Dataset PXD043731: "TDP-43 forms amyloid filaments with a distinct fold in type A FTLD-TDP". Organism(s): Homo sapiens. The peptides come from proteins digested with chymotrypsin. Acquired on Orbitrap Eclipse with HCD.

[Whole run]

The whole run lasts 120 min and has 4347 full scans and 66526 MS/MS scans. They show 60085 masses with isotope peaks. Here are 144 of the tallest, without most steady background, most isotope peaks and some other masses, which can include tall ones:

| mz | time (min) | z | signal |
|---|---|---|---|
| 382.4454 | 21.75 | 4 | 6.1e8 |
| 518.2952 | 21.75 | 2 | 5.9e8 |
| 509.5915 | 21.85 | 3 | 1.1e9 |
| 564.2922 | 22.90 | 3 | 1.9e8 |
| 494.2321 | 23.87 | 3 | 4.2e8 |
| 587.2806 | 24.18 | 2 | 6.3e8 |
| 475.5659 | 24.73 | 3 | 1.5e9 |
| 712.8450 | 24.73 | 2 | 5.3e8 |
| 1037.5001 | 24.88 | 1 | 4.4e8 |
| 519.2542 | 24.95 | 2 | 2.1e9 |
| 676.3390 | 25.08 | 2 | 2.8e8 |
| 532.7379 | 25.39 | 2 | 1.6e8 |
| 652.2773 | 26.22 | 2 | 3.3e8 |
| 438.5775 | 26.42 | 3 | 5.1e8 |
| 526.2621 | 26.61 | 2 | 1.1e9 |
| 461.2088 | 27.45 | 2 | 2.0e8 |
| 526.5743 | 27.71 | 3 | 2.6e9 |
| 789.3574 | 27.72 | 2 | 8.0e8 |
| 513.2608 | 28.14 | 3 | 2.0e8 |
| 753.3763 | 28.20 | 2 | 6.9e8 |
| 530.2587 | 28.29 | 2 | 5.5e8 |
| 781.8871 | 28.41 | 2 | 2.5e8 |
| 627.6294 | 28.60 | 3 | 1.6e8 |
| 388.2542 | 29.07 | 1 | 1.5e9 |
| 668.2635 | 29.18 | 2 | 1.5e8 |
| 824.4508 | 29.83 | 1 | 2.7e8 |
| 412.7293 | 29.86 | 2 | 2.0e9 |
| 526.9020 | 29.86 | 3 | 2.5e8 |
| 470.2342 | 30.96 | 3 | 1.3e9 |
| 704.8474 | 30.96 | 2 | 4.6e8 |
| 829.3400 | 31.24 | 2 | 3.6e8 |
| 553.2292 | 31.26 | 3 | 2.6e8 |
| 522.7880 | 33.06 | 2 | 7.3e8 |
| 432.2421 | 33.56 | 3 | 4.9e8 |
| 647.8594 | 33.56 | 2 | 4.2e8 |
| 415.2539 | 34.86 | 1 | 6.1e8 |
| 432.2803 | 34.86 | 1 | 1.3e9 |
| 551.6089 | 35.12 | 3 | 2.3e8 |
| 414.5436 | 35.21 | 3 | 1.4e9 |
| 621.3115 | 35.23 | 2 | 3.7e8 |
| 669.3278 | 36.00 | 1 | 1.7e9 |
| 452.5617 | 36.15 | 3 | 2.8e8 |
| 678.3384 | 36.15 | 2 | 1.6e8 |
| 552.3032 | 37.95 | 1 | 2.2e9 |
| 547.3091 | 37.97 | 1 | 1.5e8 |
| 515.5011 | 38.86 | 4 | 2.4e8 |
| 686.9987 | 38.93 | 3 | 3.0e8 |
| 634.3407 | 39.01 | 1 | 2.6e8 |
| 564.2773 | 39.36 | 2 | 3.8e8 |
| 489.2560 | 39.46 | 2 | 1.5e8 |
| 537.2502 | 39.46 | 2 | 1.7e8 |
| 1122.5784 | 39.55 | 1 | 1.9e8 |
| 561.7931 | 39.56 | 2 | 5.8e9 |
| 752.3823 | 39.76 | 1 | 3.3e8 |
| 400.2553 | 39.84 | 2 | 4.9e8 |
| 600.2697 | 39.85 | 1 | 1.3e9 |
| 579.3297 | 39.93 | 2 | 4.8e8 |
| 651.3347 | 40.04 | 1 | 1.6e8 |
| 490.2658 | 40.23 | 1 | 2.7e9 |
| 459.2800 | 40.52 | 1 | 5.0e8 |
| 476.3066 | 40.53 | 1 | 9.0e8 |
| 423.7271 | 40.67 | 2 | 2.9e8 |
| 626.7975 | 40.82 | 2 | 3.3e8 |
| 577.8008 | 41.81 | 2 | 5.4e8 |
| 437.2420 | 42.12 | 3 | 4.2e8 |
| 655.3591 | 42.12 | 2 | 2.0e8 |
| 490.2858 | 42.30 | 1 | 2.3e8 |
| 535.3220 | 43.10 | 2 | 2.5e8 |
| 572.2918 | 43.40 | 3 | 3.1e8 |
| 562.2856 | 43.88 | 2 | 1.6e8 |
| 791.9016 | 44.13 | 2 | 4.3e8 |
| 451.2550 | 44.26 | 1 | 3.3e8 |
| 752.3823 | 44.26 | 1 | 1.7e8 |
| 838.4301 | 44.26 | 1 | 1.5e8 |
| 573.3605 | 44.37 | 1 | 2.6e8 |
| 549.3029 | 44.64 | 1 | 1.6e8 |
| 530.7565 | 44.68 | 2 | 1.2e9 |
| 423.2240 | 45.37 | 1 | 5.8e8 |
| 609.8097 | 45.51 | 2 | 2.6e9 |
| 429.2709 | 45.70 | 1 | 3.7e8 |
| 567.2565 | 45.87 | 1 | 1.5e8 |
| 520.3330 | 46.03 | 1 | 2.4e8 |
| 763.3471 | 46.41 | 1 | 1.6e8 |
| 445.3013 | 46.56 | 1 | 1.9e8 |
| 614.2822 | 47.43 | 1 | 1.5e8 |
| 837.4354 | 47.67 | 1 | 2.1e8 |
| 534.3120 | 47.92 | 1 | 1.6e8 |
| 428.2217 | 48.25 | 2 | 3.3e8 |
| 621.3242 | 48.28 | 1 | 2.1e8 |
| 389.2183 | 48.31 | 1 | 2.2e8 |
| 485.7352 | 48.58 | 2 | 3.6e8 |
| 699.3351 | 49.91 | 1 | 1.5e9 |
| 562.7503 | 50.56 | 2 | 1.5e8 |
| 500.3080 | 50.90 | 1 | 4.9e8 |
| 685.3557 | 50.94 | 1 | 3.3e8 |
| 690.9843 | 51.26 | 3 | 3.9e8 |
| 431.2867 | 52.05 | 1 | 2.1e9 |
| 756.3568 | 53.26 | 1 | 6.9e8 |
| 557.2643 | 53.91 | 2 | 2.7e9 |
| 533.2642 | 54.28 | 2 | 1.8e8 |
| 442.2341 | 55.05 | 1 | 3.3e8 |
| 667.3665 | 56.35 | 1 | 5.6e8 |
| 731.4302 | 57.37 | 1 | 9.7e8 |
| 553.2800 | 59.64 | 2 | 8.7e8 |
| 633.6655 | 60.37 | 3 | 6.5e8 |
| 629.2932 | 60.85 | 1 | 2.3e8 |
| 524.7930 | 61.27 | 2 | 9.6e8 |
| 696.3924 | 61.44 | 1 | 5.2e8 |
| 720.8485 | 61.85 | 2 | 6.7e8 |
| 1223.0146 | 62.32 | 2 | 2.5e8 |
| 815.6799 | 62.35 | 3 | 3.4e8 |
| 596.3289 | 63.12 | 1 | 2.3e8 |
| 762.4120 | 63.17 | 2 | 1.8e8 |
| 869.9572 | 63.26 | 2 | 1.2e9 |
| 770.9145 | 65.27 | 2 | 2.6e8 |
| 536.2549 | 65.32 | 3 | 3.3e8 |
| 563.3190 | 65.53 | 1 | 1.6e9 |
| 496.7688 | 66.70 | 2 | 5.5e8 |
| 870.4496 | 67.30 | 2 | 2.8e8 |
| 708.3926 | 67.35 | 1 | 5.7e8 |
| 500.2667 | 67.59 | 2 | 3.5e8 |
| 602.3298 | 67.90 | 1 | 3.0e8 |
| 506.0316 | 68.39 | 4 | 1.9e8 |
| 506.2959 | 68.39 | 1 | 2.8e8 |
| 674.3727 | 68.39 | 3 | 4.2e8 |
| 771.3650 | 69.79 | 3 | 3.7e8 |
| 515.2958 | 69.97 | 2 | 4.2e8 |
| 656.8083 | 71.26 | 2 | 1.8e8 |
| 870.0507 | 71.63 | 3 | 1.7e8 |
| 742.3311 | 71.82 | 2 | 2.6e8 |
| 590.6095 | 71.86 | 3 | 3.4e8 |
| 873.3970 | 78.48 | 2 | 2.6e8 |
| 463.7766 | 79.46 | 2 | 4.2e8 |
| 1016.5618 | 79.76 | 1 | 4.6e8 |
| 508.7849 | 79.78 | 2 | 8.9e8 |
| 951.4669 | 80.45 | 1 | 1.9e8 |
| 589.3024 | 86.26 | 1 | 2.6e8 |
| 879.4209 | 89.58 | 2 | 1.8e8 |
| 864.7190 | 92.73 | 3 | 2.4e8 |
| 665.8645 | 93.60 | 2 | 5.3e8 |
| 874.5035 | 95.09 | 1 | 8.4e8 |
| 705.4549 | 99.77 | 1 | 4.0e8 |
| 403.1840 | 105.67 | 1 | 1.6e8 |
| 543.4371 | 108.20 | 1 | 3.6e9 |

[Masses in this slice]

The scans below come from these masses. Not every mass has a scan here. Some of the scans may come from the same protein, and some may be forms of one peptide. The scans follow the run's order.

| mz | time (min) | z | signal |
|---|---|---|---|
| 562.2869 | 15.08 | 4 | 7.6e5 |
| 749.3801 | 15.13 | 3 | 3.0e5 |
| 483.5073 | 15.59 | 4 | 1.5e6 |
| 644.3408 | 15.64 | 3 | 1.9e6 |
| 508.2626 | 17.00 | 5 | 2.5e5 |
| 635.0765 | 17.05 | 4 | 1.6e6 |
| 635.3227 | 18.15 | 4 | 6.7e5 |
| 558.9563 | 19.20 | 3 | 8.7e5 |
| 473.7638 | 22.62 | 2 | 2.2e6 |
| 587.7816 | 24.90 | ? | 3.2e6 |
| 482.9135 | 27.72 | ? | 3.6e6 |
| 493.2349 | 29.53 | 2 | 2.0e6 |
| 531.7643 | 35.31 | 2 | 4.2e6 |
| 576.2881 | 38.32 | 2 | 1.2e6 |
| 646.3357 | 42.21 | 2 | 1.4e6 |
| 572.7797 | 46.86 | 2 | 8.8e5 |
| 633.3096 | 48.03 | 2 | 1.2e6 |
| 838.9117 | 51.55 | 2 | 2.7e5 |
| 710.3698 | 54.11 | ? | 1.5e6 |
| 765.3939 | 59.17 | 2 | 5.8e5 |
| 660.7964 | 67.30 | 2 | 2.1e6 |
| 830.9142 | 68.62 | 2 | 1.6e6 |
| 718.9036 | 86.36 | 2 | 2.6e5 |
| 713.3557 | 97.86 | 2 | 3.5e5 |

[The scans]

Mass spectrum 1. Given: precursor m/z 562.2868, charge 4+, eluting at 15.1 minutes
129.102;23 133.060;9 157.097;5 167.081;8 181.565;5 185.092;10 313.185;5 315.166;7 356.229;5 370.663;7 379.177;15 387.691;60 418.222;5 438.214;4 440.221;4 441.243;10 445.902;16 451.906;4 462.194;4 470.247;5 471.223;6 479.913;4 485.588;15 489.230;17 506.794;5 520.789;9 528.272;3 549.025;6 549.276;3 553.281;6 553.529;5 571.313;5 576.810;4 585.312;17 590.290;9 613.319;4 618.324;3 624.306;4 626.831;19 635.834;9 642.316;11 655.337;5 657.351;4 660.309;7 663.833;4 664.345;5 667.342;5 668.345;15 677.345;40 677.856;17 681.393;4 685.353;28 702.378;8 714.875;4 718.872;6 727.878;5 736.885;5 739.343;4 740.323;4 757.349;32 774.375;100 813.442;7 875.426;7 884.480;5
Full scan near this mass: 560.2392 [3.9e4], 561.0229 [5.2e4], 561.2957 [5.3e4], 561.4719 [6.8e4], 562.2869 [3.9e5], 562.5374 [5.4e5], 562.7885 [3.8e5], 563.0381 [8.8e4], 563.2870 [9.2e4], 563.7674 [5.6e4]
Peptide matches: {"KADSSPVKAGVETTTPSKQSNN": "high"}
Source protein: Immunoglobulin lambda constant 2 (IGLC2, P0DOY2) (or a close relative)
What each peak is: 129.102 internal-GV-CO | 133.060 y1 | 157.097 internal-GV | 167.081 internal-SP-H2O | 185.092 internal-SP | 313.185 internal-PSK | 315.166 b3 | 356.229 internal-VKAG | 379.177 y7-NH3++ | 387.691 y7++ | 438.214 y8++ | 441.243 internal-PSKQ | 462.194 y4 | 471.223 b5-H2O | 489.230 b5 | 520.789 b11++ | 585.312 b12++ | 590.290 y5 | 626.831 b13-H2O++ | 635.834 b13++ | 642.316 internal-PSKQSN | 657.351 a7 | 667.342 b20+++ | 677.345 b14-H2O++ | 685.353 b7 | 727.878 b15-H2O++ | 736.885 b15++ | 757.349 y7-NH3 | 774.375 y7 | 813.442 b8 | 875.426 y8 | 884.480 b9

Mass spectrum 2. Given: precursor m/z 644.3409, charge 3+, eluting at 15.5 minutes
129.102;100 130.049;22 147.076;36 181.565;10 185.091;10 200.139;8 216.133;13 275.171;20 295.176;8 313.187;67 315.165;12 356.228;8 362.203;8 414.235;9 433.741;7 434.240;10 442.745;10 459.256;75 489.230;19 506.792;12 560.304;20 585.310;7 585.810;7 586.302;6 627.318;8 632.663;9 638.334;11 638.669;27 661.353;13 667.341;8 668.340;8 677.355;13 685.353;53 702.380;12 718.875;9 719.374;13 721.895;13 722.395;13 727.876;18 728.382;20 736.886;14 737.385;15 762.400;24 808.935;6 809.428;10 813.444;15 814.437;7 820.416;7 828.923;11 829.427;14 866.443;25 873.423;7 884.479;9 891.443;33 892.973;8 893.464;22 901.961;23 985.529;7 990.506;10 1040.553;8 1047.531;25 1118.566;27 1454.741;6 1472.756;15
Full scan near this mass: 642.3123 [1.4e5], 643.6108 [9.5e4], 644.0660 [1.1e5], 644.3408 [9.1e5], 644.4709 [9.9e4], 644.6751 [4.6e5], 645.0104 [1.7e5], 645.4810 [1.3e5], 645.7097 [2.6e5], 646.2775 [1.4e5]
Compared with scan 1, the neutral mass is about 315.12 Da lighter. Shared peaks include that scan's b3, b5, b7, b8, b9, b12++ and b15++. Moved by the same mass: that scan's y4 to 147.076 (y1 here), y5 to 275.171 (y2 here), y7 to 459.256 (y4 here), y8 to 560.304 (y5 here).
Peptide matches: {"KADSSPVKAGVETTTPSKQ": "high"}
Source protein: Immunoglobulin lambda constant 2 (IGLC2, P0DOY2) (or a close relative)
What each peak is: 130.049 y1-NH3 | 147.076 y1 | 185.091 internal-SP | 200.139 b2 | 216.133 internal-SK | 275.171 y2 | 295.176 internal-PSK-H2O | 313.187 internal-PSK | 315.165 b3 | 356.228 internal-VKAG | 362.203 y3 | 414.235 internal-TPSK | 433.741 b9-H2O++ | 442.745 b9++ | 459.256 y4 | 489.230 b5 | 560.304 y5 | 585.310 b12++ | 585.810 b12++ isotope | 627.318 b13-NH3++ | 638.334 parent-H2O+++ | 638.669 parent-NH3+++ | 661.353 y6 | 667.341 b7-H2O | 677.355 b14-H2O++ | 685.353 b7 | 721.895 y14++ | 722.395 y14++ isotope | 727.876 b15-H2O++ | 728.382 b15-H2O++ isotope | 736.886 b15++ | 737.385 b15++ isotope | 762.400 y7 | 808.935 y16++ | 813.444 b8 | 820.416 b17-NH3++ | 828.923 b17++ | 829.427 b17++ isotope | 866.443 y17++ | 873.423 y8-H2O | 884.479 b9 | 891.443 y8 | 892.973 b18++ | 901.961 y18++ | 990.506 y9 | 1047.531 y10 | 1118.566 y11 | 1454.741 b15-H2O | 1472.756 b15

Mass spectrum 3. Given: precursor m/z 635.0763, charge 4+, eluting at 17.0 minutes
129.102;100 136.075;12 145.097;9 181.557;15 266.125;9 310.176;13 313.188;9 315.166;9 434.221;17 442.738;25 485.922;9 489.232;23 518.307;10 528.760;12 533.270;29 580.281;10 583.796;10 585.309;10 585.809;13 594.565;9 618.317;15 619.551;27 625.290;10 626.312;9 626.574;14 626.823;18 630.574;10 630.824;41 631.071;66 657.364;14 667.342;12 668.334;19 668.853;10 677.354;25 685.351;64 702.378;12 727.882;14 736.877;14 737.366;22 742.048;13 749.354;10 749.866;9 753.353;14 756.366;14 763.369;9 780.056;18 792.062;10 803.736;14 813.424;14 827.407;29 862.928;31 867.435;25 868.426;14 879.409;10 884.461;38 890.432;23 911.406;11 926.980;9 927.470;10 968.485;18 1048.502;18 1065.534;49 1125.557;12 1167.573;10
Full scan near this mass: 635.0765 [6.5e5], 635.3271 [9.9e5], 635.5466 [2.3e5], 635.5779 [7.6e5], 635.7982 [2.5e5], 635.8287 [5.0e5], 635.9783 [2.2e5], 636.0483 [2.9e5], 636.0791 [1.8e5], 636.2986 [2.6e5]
Against scan 1, this peptide measures about 291.16 Da heavier. Recurring here: that scan's b3, b5, b7, b12++, b15++ and b20+++. Shifted by that mass, divided by the ion's charge: scan 1's y4 to 753.353 (y6 here), y7 to 1065.534 (y9 here), y7++ to 533.270 (y9++ here), y8++ to 583.796 (y10++ here).
Peptide matches: {"KADSSPVKAGVETTTPSKQSNNKY": "high"}
Source protein: Immunoglobulin lambda constant 2 (IGLC2, P0DOY2) (or a close relative)
What each peak is: 136.075 immonium Y | 310.176 y2 | 313.188 internal-PSK | 315.166 b3 | 442.738 b9++ | 489.232 b5 | 533.270 y9++ | 583.796 y10++ | 585.309 b12++ | 585.809 b12++ isotope | 618.317 y17+++ | 625.290 y5 | 626.823 b13-H2O++ | 630.574 parent-H2O++++ | 630.824 parent-NH3++++ | 631.071 parent-NH3++++ isotope | 667.342 b20+++ | 668.334 b7-NH3 | 677.354 b14-H2O++ | 685.351 b7 | 727.882 b15-H2O++ | 736.877 b15++ | 749.354 y13++ | 753.353 y6 | 780.056 y22+++ | 803.736 y23+++ | 827.407 y15++ | 862.928 y16++ | 884.461 b18-NH3++ | 926.980 y17++ | 968.485 y8 | 1048.502 y9-NH3 | 1065.534 y9

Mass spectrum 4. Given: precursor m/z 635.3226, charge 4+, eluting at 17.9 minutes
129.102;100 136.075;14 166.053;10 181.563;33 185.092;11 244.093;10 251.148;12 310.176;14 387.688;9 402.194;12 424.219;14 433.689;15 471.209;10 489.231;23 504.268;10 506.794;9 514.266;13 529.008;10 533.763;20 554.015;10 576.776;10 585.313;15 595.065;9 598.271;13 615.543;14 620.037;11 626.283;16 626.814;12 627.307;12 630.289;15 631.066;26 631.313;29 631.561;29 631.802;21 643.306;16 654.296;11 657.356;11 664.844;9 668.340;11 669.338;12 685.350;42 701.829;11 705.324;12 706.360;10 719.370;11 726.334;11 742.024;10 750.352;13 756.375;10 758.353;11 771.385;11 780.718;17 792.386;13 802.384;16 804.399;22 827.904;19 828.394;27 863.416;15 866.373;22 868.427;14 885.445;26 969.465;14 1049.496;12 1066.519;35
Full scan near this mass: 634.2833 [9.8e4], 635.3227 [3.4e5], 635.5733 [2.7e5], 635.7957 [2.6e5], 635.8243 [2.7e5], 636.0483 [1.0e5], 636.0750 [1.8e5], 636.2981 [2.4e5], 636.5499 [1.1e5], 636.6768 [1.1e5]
Compared with scan 3, the neutral mass is about 0.99 Da heavier. The peaks in common include that scan's b5, b7, b12++ and y2. Moved by the same mass, divided by the ion's charge: scan 3's y5 to 626.283, y8 to 969.465, y9 to 1066.519, y9++ to 533.763, y15++ to 827.904.
Peptide matches: {"KADSSPVKAGVETTTPSKQSN[+0.9840]NKY": "medium", "KADSSPVKAGVETTTPSKQSNN[+0.9840]KY": "very low"}
The site of the modification is ambiguous.
Source protein: Immunoglobulin lambda constant 2 (IGLC2, P0DOY2) (or a close relative)
What each peak is for the leading candidate: 136.075 immonium Y | 310.176 y2 | 402.194 b4 | 424.219 y3 | 489.231 b5 | 533.763 y9++ | 585.313 b12++ | 626.283 y5 | 631.066 parent-NH3++++ | 631.313 parent-NH3++++ isotope | 631.561 parent-NH3++++ 2nd isotope | 643.306 internal-PSKQSN[+0.9840] | 657.356 a7 | 685.350 b7 | 827.904 y15++ | 863.416 y16++ | 969.465 y8 | 1049.496 y9-NH3 | 1066.519 y9

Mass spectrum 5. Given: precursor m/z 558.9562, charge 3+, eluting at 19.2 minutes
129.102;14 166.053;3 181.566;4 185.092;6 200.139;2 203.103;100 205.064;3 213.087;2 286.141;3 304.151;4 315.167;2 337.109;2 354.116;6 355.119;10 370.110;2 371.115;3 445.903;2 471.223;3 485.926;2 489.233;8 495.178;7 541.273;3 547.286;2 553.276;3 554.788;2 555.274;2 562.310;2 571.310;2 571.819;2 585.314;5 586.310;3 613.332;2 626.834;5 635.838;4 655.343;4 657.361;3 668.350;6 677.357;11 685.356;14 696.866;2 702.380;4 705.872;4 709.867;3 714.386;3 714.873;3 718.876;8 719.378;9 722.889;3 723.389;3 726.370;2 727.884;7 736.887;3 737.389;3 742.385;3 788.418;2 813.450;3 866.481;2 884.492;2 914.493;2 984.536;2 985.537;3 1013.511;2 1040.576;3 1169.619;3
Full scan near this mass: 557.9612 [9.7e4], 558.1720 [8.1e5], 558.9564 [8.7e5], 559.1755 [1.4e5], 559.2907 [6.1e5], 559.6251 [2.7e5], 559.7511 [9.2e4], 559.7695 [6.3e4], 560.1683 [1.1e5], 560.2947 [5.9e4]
Against scan 2, this peptide measures about 256.15 Da lighter. Shared peaks include that scan's b2, b3, b5, b7, b8, b9, b12++ and b15++. Shifted by that mass: scan 2's y4 to 203.103 (y2 here), y5 to 304.151 (y3 here).
Peptide matches: {"KADSSPVKAGVETTTPS": "high"}
Source protein: Immunoglobulin lambda constant 2 (IGLC2, P0DOY2) (or a close relative)
What each peak is: 185.092 y2-H2O | 200.139 b2 | 203.103 y2 | 286.141 y3-H2O | 304.151 y3 | 315.167 b3 | 471.223 b5-H2O | 489.233 b5 | 585.314 b12++ | 626.834 b13-H2O++ | 635.838 b13++ | 657.361 a7 | 677.357 b14-H2O++ | 685.356 b7 | 727.884 b15-H2O++ | 736.887 b15++ | 737.389 b15++ isotope | 813.450 b8 | 866.481 b9-H2O | 884.492 b9 | 1040.576 b11 | 1169.619 b12

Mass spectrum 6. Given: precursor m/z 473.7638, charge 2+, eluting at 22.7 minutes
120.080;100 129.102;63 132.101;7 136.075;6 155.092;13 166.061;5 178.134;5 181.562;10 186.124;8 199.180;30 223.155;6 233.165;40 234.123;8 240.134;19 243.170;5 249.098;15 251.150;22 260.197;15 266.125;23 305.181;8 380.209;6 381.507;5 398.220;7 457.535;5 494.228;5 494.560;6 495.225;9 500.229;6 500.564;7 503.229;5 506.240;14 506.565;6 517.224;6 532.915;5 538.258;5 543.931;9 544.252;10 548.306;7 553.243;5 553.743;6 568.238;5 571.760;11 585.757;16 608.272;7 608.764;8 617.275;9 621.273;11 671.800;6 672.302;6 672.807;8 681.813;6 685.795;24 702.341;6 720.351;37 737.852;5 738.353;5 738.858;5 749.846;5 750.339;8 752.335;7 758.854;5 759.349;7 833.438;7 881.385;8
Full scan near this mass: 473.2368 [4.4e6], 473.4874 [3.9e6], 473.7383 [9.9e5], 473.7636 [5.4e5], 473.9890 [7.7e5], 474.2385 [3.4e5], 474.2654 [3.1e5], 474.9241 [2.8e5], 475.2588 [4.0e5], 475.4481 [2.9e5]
Peptide matches: {"LIGDSGVGKT": "low", "ILGDSGVGKT": "low"}
Leucine and isoleucine cannot be told apart here.
Source protein: Ras-related protein Rab-10 (RAB10, P61026) (or a close relative)
What each peak is for the leading candidate: 199.180 a2 | 305.181 y3 | 548.306 y6 | 702.341 y8-H2O | 720.351 y8 | 833.438 y9

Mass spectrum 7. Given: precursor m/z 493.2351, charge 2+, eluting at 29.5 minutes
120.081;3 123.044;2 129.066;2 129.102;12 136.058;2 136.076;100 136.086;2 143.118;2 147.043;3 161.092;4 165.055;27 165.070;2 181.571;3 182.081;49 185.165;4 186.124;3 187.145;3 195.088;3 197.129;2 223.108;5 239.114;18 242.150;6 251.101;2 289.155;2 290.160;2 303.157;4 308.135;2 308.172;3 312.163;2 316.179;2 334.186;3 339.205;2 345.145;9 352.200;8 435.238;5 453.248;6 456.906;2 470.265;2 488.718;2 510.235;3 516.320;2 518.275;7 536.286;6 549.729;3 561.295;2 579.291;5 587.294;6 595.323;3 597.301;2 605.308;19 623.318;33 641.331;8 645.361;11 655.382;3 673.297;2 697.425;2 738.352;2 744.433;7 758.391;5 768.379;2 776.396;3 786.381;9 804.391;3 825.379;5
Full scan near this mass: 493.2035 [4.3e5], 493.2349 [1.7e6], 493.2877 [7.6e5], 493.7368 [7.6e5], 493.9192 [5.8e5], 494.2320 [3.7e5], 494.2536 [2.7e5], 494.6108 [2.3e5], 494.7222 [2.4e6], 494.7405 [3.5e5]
Peptide matches: {"HTITTSYY": "fairly high"}
Source protein: Ras-related protein Rab-10 (RAB10, P61026)
What each peak is: 136.076 immonium Y | 182.081 y1 | 223.108 internal-SY-CO | 239.114 b2 | 251.101 internal-SY | 312.163 b6-H2O++ | 334.186 b3-H2O | 345.145 y2 | 352.200 b3 | 435.238 b4-H2O | 453.248 b4 | 536.286 b5-H2O | 623.318 b6-H2O | 641.331 b6 | 776.396 a7 | 786.381 b7-H2O | 804.391 b7

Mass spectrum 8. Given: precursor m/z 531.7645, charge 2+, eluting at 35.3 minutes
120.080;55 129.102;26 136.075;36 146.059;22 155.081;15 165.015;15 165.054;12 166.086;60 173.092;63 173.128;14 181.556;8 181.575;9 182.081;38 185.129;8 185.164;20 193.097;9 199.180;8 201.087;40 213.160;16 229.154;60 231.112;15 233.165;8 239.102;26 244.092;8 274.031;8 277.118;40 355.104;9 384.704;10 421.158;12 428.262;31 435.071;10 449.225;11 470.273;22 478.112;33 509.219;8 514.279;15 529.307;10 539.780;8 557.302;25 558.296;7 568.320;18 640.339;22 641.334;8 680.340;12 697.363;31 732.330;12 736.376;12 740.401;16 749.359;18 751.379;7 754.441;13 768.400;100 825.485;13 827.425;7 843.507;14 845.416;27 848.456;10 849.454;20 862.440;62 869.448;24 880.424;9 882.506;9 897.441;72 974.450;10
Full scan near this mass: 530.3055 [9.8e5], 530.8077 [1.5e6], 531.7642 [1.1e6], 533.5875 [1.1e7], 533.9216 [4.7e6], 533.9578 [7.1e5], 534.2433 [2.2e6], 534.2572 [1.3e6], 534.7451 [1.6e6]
Peptide matches: {"AELRSPNEF": "high"}
Source protein: Cytosolic non-specific dipeptidase (CNDP2, Q96KP4)
What each peak is: 120.080 immonium F | 166.086 y1 | 173.092 a2 | 201.087 b2 | 244.092 internal-NE | 277.118 y2-H2O | 384.704 b7++ | 449.225 b8++ | 470.273 b4 | 529.307 a5 | 557.302 b5 | 732.330 y6-NH3 | 740.401 a7 | 749.359 y6 | 751.379 b7-NH3 | 768.400 b7 | 845.416 y7-NH3 | 862.440 y7 | 869.448 a8 | 880.424 b8-NH3 | 897.441 b8 | 974.450 y8-NH3

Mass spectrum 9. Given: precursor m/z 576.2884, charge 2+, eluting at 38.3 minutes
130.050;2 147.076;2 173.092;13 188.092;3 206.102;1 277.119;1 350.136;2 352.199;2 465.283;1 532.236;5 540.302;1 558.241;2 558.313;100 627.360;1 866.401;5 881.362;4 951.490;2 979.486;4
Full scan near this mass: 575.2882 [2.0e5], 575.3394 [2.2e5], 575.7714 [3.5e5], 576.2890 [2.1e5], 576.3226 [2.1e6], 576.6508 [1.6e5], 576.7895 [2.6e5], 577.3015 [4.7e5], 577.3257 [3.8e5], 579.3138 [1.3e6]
Peptide matches: {"LTHIGDDNLPG": "fairly high"}
Source protein: Microtubule-associated protein 1B (MAP1B, P46821)
What each peak is: 173.092 y2 | 352.199 b3 | 465.283 b4 | 866.401 b8 | 951.490 a9 | 979.486 b9

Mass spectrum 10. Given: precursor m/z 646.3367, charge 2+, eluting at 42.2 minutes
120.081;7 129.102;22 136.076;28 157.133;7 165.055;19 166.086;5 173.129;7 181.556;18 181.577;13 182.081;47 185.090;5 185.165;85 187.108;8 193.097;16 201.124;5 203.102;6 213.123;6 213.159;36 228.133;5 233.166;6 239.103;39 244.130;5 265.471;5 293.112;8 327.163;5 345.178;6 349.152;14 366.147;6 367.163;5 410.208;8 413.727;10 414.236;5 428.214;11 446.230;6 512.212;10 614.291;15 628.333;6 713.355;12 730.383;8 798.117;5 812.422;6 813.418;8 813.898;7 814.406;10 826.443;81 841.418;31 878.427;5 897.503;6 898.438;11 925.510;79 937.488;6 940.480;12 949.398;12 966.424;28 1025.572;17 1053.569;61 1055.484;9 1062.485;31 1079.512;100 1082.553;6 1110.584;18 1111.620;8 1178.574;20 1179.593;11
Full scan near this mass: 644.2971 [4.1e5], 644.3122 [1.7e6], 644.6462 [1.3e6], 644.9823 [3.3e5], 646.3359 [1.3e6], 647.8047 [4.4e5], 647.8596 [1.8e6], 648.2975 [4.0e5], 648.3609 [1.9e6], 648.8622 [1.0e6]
Peptide matches: {"IVINRDDVQGY": "high"}
Source protein: AP-2 complex subunit alpha-2 (AP2A2, O94973)
What each peak is: 136.076 immonium Y | 182.081 y1 | 185.165 a2 | 213.159 b2 | 228.133 internal-IN | 239.103 y2 | 349.152 y3-H2O | 367.163 y3 | 413.727 b7++ | 826.443 b7 | 925.510 b8 | 949.398 y8-NH3 | 966.424 y8 | 1025.572 a9 | 1053.569 b9 | 1062.485 y9-NH3 | 1079.512 y9 | 1110.584 b10 | 1178.574 y10

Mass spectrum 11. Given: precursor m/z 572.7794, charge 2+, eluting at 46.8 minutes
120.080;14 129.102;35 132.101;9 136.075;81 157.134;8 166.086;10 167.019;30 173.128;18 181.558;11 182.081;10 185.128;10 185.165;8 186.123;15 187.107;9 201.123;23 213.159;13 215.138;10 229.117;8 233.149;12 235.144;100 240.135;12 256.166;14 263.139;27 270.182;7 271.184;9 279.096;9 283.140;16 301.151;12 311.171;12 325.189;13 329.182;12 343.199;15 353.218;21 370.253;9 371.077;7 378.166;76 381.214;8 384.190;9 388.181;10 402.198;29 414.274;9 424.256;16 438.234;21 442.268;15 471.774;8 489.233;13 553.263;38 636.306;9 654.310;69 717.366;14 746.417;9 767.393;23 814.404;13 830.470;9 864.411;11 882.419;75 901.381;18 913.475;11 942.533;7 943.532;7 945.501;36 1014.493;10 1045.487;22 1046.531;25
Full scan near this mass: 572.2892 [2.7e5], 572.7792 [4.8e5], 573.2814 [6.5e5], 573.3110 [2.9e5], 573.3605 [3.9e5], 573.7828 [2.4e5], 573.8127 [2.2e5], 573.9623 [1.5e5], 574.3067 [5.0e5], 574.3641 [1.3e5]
Peptide matches: {"VYDITN[+0.9840]GKSF": "high"}
Source protein: Ras-related protein Rab-10 (RAB10, P61026)
What each peak is: 120.080 immonium F | 136.075 immonium Y | 166.086 y1 | 186.123 internal-GK | 201.123 internal-DI-CO | 215.138 internal-IT | 229.117 internal-DI | 235.144 a2 | 263.139 b2 | 279.096 internal-YD | 301.151 internal-N[+0.9840]GK | 378.166 b3 | 381.214 y3 | 388.181 internal-N[+0.9840]GKS | 402.198 internal-TN[+0.9840]GK | 438.234 y4 | 553.263 y5 | 654.310 y6 | 767.393 y7 | 864.411 y8-H2O | 882.419 y8 | 1045.487 y9

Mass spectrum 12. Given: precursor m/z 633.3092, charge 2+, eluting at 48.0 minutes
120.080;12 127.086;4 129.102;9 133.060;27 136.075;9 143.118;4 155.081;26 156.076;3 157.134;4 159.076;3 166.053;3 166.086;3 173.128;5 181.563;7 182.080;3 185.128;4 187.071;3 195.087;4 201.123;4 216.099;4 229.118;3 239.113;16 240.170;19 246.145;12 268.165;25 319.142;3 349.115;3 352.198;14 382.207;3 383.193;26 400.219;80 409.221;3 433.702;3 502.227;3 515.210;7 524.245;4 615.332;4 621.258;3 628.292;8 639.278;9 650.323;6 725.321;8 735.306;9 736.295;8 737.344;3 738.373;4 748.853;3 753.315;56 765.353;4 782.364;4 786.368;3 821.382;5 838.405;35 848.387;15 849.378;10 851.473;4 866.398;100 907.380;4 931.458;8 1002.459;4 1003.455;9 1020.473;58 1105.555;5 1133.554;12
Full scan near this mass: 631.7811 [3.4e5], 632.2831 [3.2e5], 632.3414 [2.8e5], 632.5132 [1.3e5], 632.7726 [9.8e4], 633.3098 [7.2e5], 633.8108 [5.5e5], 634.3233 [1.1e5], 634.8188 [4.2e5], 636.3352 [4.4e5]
Peptide matches: {"THIGDDNLPGIN": "high"}
Source protein: Microtubule-associated protein 1B (MAP1B, P46821)
What each peak is: 127.086 internal-PG-CO | 133.060 y1 | 155.081 internal-PG | 229.118 y2-NH3 | 239.113 b2 | 246.145 y2 | 268.165 internal-LPG | 352.198 b3 | 382.207 y4-H2O | 383.193 y4-NH3 | 400.219 y4 | 409.221 b4 | 433.702 b8++ | 502.227 b10-NH3++ | 524.245 b5 | 621.258 b6-H2O | 639.278 b6 | 725.321 a7 | 735.306 b7-H2O | 736.295 b7-NH3 | 753.315 b7 | 838.405 a8 | 848.387 b8-H2O | 849.378 b8-NH3 | 866.398 b8 | 1002.459 b10-H2O | 1003.455 b10-NH3 | 1020.473 b10 | 1105.555 a11 | 1133.554 b11

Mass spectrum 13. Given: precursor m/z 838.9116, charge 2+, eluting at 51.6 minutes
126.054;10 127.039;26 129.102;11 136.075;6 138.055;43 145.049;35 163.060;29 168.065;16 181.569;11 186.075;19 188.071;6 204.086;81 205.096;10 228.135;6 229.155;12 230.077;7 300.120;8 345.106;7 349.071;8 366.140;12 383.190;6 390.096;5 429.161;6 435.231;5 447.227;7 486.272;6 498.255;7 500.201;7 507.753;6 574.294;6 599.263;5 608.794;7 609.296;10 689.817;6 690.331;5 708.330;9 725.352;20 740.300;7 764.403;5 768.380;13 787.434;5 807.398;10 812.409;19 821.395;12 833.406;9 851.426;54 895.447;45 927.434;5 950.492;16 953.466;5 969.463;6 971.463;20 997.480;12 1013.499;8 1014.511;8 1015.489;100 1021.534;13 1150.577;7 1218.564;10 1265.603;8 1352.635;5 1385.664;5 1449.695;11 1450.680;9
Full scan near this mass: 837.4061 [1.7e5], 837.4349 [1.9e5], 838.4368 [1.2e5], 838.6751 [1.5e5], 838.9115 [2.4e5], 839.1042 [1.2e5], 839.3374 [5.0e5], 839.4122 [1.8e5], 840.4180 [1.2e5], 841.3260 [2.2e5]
Peptide matches: {"INPSDEAVSTEVRLM[+15.9949]": "high"}
Source protein: Microtubule-associated protein 1B (MAP1B, P46821)
What each peak is: 228.135 b2 | 435.231 y3 | 725.352 y13++ | 764.403 y6 | 787.434 y7-CH4SO | 833.406 y7-H2O | 851.426 y7 | 950.492 y8 | 1021.534 y9 | 1150.577 y10 | 1265.603 y11 | 1352.635 y12 | 1449.695 y13

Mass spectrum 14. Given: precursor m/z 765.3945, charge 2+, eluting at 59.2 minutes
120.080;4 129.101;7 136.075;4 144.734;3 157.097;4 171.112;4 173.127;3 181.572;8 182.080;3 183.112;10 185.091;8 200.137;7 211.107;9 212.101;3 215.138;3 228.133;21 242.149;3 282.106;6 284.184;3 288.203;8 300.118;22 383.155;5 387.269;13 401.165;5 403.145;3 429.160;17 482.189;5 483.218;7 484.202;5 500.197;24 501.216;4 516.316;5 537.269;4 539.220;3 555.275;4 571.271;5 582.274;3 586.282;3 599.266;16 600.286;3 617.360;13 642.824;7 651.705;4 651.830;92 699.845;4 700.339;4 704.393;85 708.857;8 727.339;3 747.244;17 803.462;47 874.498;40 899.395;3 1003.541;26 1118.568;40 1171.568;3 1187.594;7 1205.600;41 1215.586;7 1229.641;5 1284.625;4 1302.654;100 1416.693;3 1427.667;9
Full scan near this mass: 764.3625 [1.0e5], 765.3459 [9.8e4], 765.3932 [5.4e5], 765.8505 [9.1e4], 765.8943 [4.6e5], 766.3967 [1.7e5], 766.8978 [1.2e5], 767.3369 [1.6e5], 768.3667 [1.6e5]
Relative to scan 13, this peptide measures about 147.03 Da lighter. Shared peaks include scan 13's b2. Shifted by that mass: scan 13's y3 to 288.203 (y2 here), y6 to 617.360 (y5 here), y7 to 704.393 (y6 here), y8 to 803.462 (y7 here), y9 to 874.498 (y8 here).
Peptide matches: {"INPSDEAVSTEVRL": "high"}
Source protein: Microtubule-associated protein 1B (MAP1B, P46821)
What each peak is: 157.097 internal-PS-CO | 171.112 internal-AV | 185.091 internal-PS | 200.137 a2 | 211.107 b2-NH3 | 212.101 internal-NP | 228.133 b2 | 282.106 internal-PSD-H2O | 288.203 y2 | 300.118 internal-PSD | 387.269 y3 | 403.145 internal-SDEA | 429.160 internal-PSDE | 500.197 internal-PSDEA | 516.316 y4 | 599.266 internal-PSDEAV | 617.360 y5 | 642.824 y12-H2O++ | 651.830 y12++ | 699.845 b13++ | 700.339 y13-NH3++ | 704.393 y6 | 708.857 y13++ | 803.462 y7 | 874.498 y8 | 1003.541 y9 | 1118.568 y10 | 1187.594 y11-H2O | 1205.600 y11 | 1302.654 y12 | 1416.693 y13

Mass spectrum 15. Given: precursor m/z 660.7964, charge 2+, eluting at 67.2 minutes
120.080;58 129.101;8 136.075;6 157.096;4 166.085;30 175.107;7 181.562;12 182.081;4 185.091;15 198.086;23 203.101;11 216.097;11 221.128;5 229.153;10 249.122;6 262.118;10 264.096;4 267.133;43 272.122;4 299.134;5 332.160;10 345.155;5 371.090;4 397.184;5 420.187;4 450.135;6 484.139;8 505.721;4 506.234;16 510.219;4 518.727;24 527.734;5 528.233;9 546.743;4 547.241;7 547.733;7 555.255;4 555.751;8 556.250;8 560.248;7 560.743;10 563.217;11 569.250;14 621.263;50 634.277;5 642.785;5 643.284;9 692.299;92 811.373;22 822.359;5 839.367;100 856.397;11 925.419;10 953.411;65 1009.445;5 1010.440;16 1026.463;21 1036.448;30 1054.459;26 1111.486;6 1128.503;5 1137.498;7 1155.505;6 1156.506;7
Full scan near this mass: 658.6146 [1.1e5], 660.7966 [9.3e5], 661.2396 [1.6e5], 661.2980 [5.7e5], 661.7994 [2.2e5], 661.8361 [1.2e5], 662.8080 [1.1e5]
Peptide matches: {"RFSDDAFNTTF": "high"}
Source protein: Ras-related protein Rab-10 (RAB10, P61026)
What each peak is: 120.080 immonium F | 166.085 y1 | 175.107 internal-TT-CO | 185.091 internal-TT-H2O | 198.086 internal-NT-H2O | 203.101 internal-TT | 216.097 internal-NT | 249.122 y2-H2O | 262.118 internal-FN | 267.133 y2 | 420.187 b7++ | 506.234 b4 | 518.727 b9-H2O++ | 527.734 b9++ | 569.250 b10-H2O++ | 621.263 b5 | 692.299 b6 | 811.373 a7 | 839.367 b7 | 925.419 a8 | 953.411 b8 | 1026.463 a9 | 1036.448 b9-H2O | 1054.459 b9 | 1137.498 b10-H2O | 1155.505 b10 | 1156.506 b10 isotope

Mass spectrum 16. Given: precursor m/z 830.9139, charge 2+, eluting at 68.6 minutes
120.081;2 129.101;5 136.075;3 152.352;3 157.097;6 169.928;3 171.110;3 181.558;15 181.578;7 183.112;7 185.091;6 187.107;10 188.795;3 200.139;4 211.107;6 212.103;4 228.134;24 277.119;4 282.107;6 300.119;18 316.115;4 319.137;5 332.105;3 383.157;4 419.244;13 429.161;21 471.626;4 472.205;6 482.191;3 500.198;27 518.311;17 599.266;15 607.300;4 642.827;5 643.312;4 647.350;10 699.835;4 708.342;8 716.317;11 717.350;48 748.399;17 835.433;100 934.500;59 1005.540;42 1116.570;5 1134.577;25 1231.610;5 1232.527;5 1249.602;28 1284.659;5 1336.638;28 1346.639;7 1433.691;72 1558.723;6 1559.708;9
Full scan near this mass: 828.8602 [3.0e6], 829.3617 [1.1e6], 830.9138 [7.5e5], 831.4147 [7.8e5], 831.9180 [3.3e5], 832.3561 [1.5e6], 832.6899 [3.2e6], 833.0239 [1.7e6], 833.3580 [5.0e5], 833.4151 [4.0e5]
Against scan 13, the neutral mass is about 16.00 Da lighter. Recurring here: scan 13's b2. Moved by the same mass: that scan's y3 to 419.244, y6 to 748.399, y7 to 835.433, y8 to 934.500, y9 to 1005.540.
Peptide matches: {"INPSDEAVSTEVRLM": "high"}
Source protein: Microtubule-associated protein 1B (MAP1B, P46821)
What each peak is: 157.097 internal-PS-CO | 171.110 internal-AV | 185.091 internal-PS | 187.107 internal-VS | 200.139 a2 | 211.107 b2-NH3 | 212.103 internal-NP | 228.134 b2 | 282.107 internal-PSD-H2O | 300.119 internal-PSD | 316.115 internal-DEA | 419.244 y3 | 429.161 internal-PSDE | 500.198 internal-PSDEA | 518.311 y4 | 599.266 internal-PSDEAV | 647.350 y5 | 708.342 y13-H2O++ | 717.350 y13++ | 748.399 y6 | 835.433 y7 | 934.500 y8 | 1005.540 y9 | 1116.570 y10-H2O | 1134.577 y10 | 1231.610 y11-H2O | 1249.602 y11 | 1336.638 y12 | 1433.691 y13

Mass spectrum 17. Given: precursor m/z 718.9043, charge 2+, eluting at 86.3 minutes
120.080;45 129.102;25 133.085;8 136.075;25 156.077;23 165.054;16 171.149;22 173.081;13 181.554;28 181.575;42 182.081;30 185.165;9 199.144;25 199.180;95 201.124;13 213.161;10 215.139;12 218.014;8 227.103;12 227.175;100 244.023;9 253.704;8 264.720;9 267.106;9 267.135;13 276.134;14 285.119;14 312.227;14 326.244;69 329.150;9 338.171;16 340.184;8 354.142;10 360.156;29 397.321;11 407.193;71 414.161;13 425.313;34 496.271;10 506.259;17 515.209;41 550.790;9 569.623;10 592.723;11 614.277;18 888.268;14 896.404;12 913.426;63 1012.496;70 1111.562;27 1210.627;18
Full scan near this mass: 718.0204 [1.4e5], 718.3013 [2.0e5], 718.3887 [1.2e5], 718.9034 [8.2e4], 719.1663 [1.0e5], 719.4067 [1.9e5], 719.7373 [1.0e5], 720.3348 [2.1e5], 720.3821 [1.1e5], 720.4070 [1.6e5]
Peptide matches: {"LLVVVGEIVTEEH": "high"}
Source protein: Microtubule-associated protein 1B (MAP1B, P46821)
What each peak is: 156.077 y1 | 171.149 internal-VV-CO | 185.165 internal-LV-CO | 199.144 internal-VV | 199.180 a2 | 201.124 internal-VT | 213.161 internal-LV | 227.175 b2 | 267.106 y2-H2O | 285.119 y2 | 312.227 internal-LVV | 326.244 b3 | 414.161 y3 | 425.313 b4 | 515.209 y4 | 614.277 y5 | 913.426 y8 | 1012.496 y9 | 1111.562 y10 | 1210.627 y11

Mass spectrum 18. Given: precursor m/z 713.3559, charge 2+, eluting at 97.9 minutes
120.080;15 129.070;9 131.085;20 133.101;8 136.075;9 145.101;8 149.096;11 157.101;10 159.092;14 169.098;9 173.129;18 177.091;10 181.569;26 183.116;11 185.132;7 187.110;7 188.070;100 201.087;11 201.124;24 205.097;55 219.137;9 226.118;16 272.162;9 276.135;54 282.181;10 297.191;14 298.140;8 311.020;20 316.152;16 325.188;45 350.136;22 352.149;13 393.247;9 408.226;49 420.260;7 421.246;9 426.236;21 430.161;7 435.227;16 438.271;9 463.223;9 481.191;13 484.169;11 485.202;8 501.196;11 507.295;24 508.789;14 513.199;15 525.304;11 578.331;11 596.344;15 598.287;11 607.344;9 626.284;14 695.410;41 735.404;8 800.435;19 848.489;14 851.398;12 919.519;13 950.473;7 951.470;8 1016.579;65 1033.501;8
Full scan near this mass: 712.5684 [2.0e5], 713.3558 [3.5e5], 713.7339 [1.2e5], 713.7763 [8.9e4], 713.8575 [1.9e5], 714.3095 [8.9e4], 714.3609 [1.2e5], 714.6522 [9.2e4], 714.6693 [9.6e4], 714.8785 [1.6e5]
Peptide matches: {"ISDFYPGAVTVAW": "high"}
Source protein: Immunoglobulin lambda constant 2 (IGLC2, P0DOY2) (or a close relative)
What each peak is: 120.080 immonium F | 136.075 immonium Y | 159.092 immonium W | 173.129 a2 | 183.116 b2-H2O | 201.124 b2 | 205.097 y1 | 226.118 internal-PGA | 272.162 internal-AVT | 276.135 y2 | 298.140 b3-H2O | 316.152 b3 | 325.188 internal-PGAV | 350.136 internal-SDF | 426.236 internal-PGAVT | 435.227 a4 | 463.223 b4 | 513.199 internal-SDFY | 525.304 internal-PGAVTV | 598.287 a5 | 626.284 b5 | 800.435 y8 | 851.398 b8 | 950.473 b9 | 951.470 b9 isotope | 1033.501 b10-H2O

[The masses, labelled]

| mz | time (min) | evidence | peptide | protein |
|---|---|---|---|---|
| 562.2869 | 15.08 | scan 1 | KADSSPVKAGVETTTPSKQSNN | IGLC2 (or a close relative) |
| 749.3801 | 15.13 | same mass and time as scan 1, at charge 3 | KADSSPVKAGVETTTPSKQSNN | IGLC2 (or a close relative) |
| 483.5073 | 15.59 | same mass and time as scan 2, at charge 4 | KADSSPVKAGVETTTPSKQ | IGLC2 (or a close relative) |
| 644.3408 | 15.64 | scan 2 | KADSSPVKAGVETTTPSKQ | IGLC2 (or a close relative) |
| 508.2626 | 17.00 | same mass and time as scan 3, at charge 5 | KADSSPVKAGVETTTPSKQSNNKY | IGLC2 (or a close relative) |
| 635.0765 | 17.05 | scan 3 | KADSSPVKAGVETTTPSKQSNNKY | IGLC2 (or a close relative) |
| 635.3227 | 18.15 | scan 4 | KADSSPVKAGVETTTPSKQSN[+0.9840]NKY (site uncertain) | IGLC2 (or a close relative) |
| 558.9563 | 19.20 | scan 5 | KADSSPVKAGVETTTPS | IGLC2 (or a close relative) |
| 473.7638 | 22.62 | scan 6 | LIGDSGVGKT (I or L uncertain) | RAB10 (or a close relative) |
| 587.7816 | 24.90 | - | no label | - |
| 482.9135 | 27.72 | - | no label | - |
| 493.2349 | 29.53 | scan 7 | HTITTSYY | RAB10 |
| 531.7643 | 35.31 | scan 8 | AELRSPNEF | CNDP2 |
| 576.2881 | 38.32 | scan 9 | LTHIGDDNLPG | MAP1B |
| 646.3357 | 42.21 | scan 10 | IVINRDDVQGY | AP2A2 |
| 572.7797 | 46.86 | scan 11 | VYDITN[+0.9840]GKSF | RAB10 |
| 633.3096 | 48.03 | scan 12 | THIGDDNLPGIN | MAP1B |
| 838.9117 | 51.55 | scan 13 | INPSDEAVSTEVRLM[+15.9949] | MAP1B |
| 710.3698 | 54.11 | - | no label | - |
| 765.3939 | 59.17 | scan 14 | INPSDEAVSTEVRL | MAP1B |
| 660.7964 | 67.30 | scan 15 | RFSDDAFNTTF | RAB10 |
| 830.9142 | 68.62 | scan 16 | INPSDEAVSTEVRLM | MAP1B |
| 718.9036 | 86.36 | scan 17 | LLVVVGEIVTEEH | MAP1B |
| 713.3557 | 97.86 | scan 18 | ISDFYPGAVTVAW | IGLC2 (or a close relative) |

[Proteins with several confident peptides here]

- Scans 1, 2, 3, 4, 5 and 18: 5 peptides of Immunoglobulin lambda constant 2 (IGLC2, P0DOY2). These scans cover residues 30-66 of its 106 residues. Each could also come from a close relative.
- Scans 6, 7, 11 and 15: 4 peptides of Ras-related protein Rab-10 (RAB10, P61026). These scans cover residues 14-23, 28-38, 72-79 and 88-97 of its 200 residues. 1 of the peptides could also come from a close relative.
- Scans 9, 12, 13, 14, 16 and 17: 5 peptides of Microtubule-associated protein 1B (MAP1B, P46821). These scans cover residues 39-51, 113-127 and 309-321 of its 2468 residues.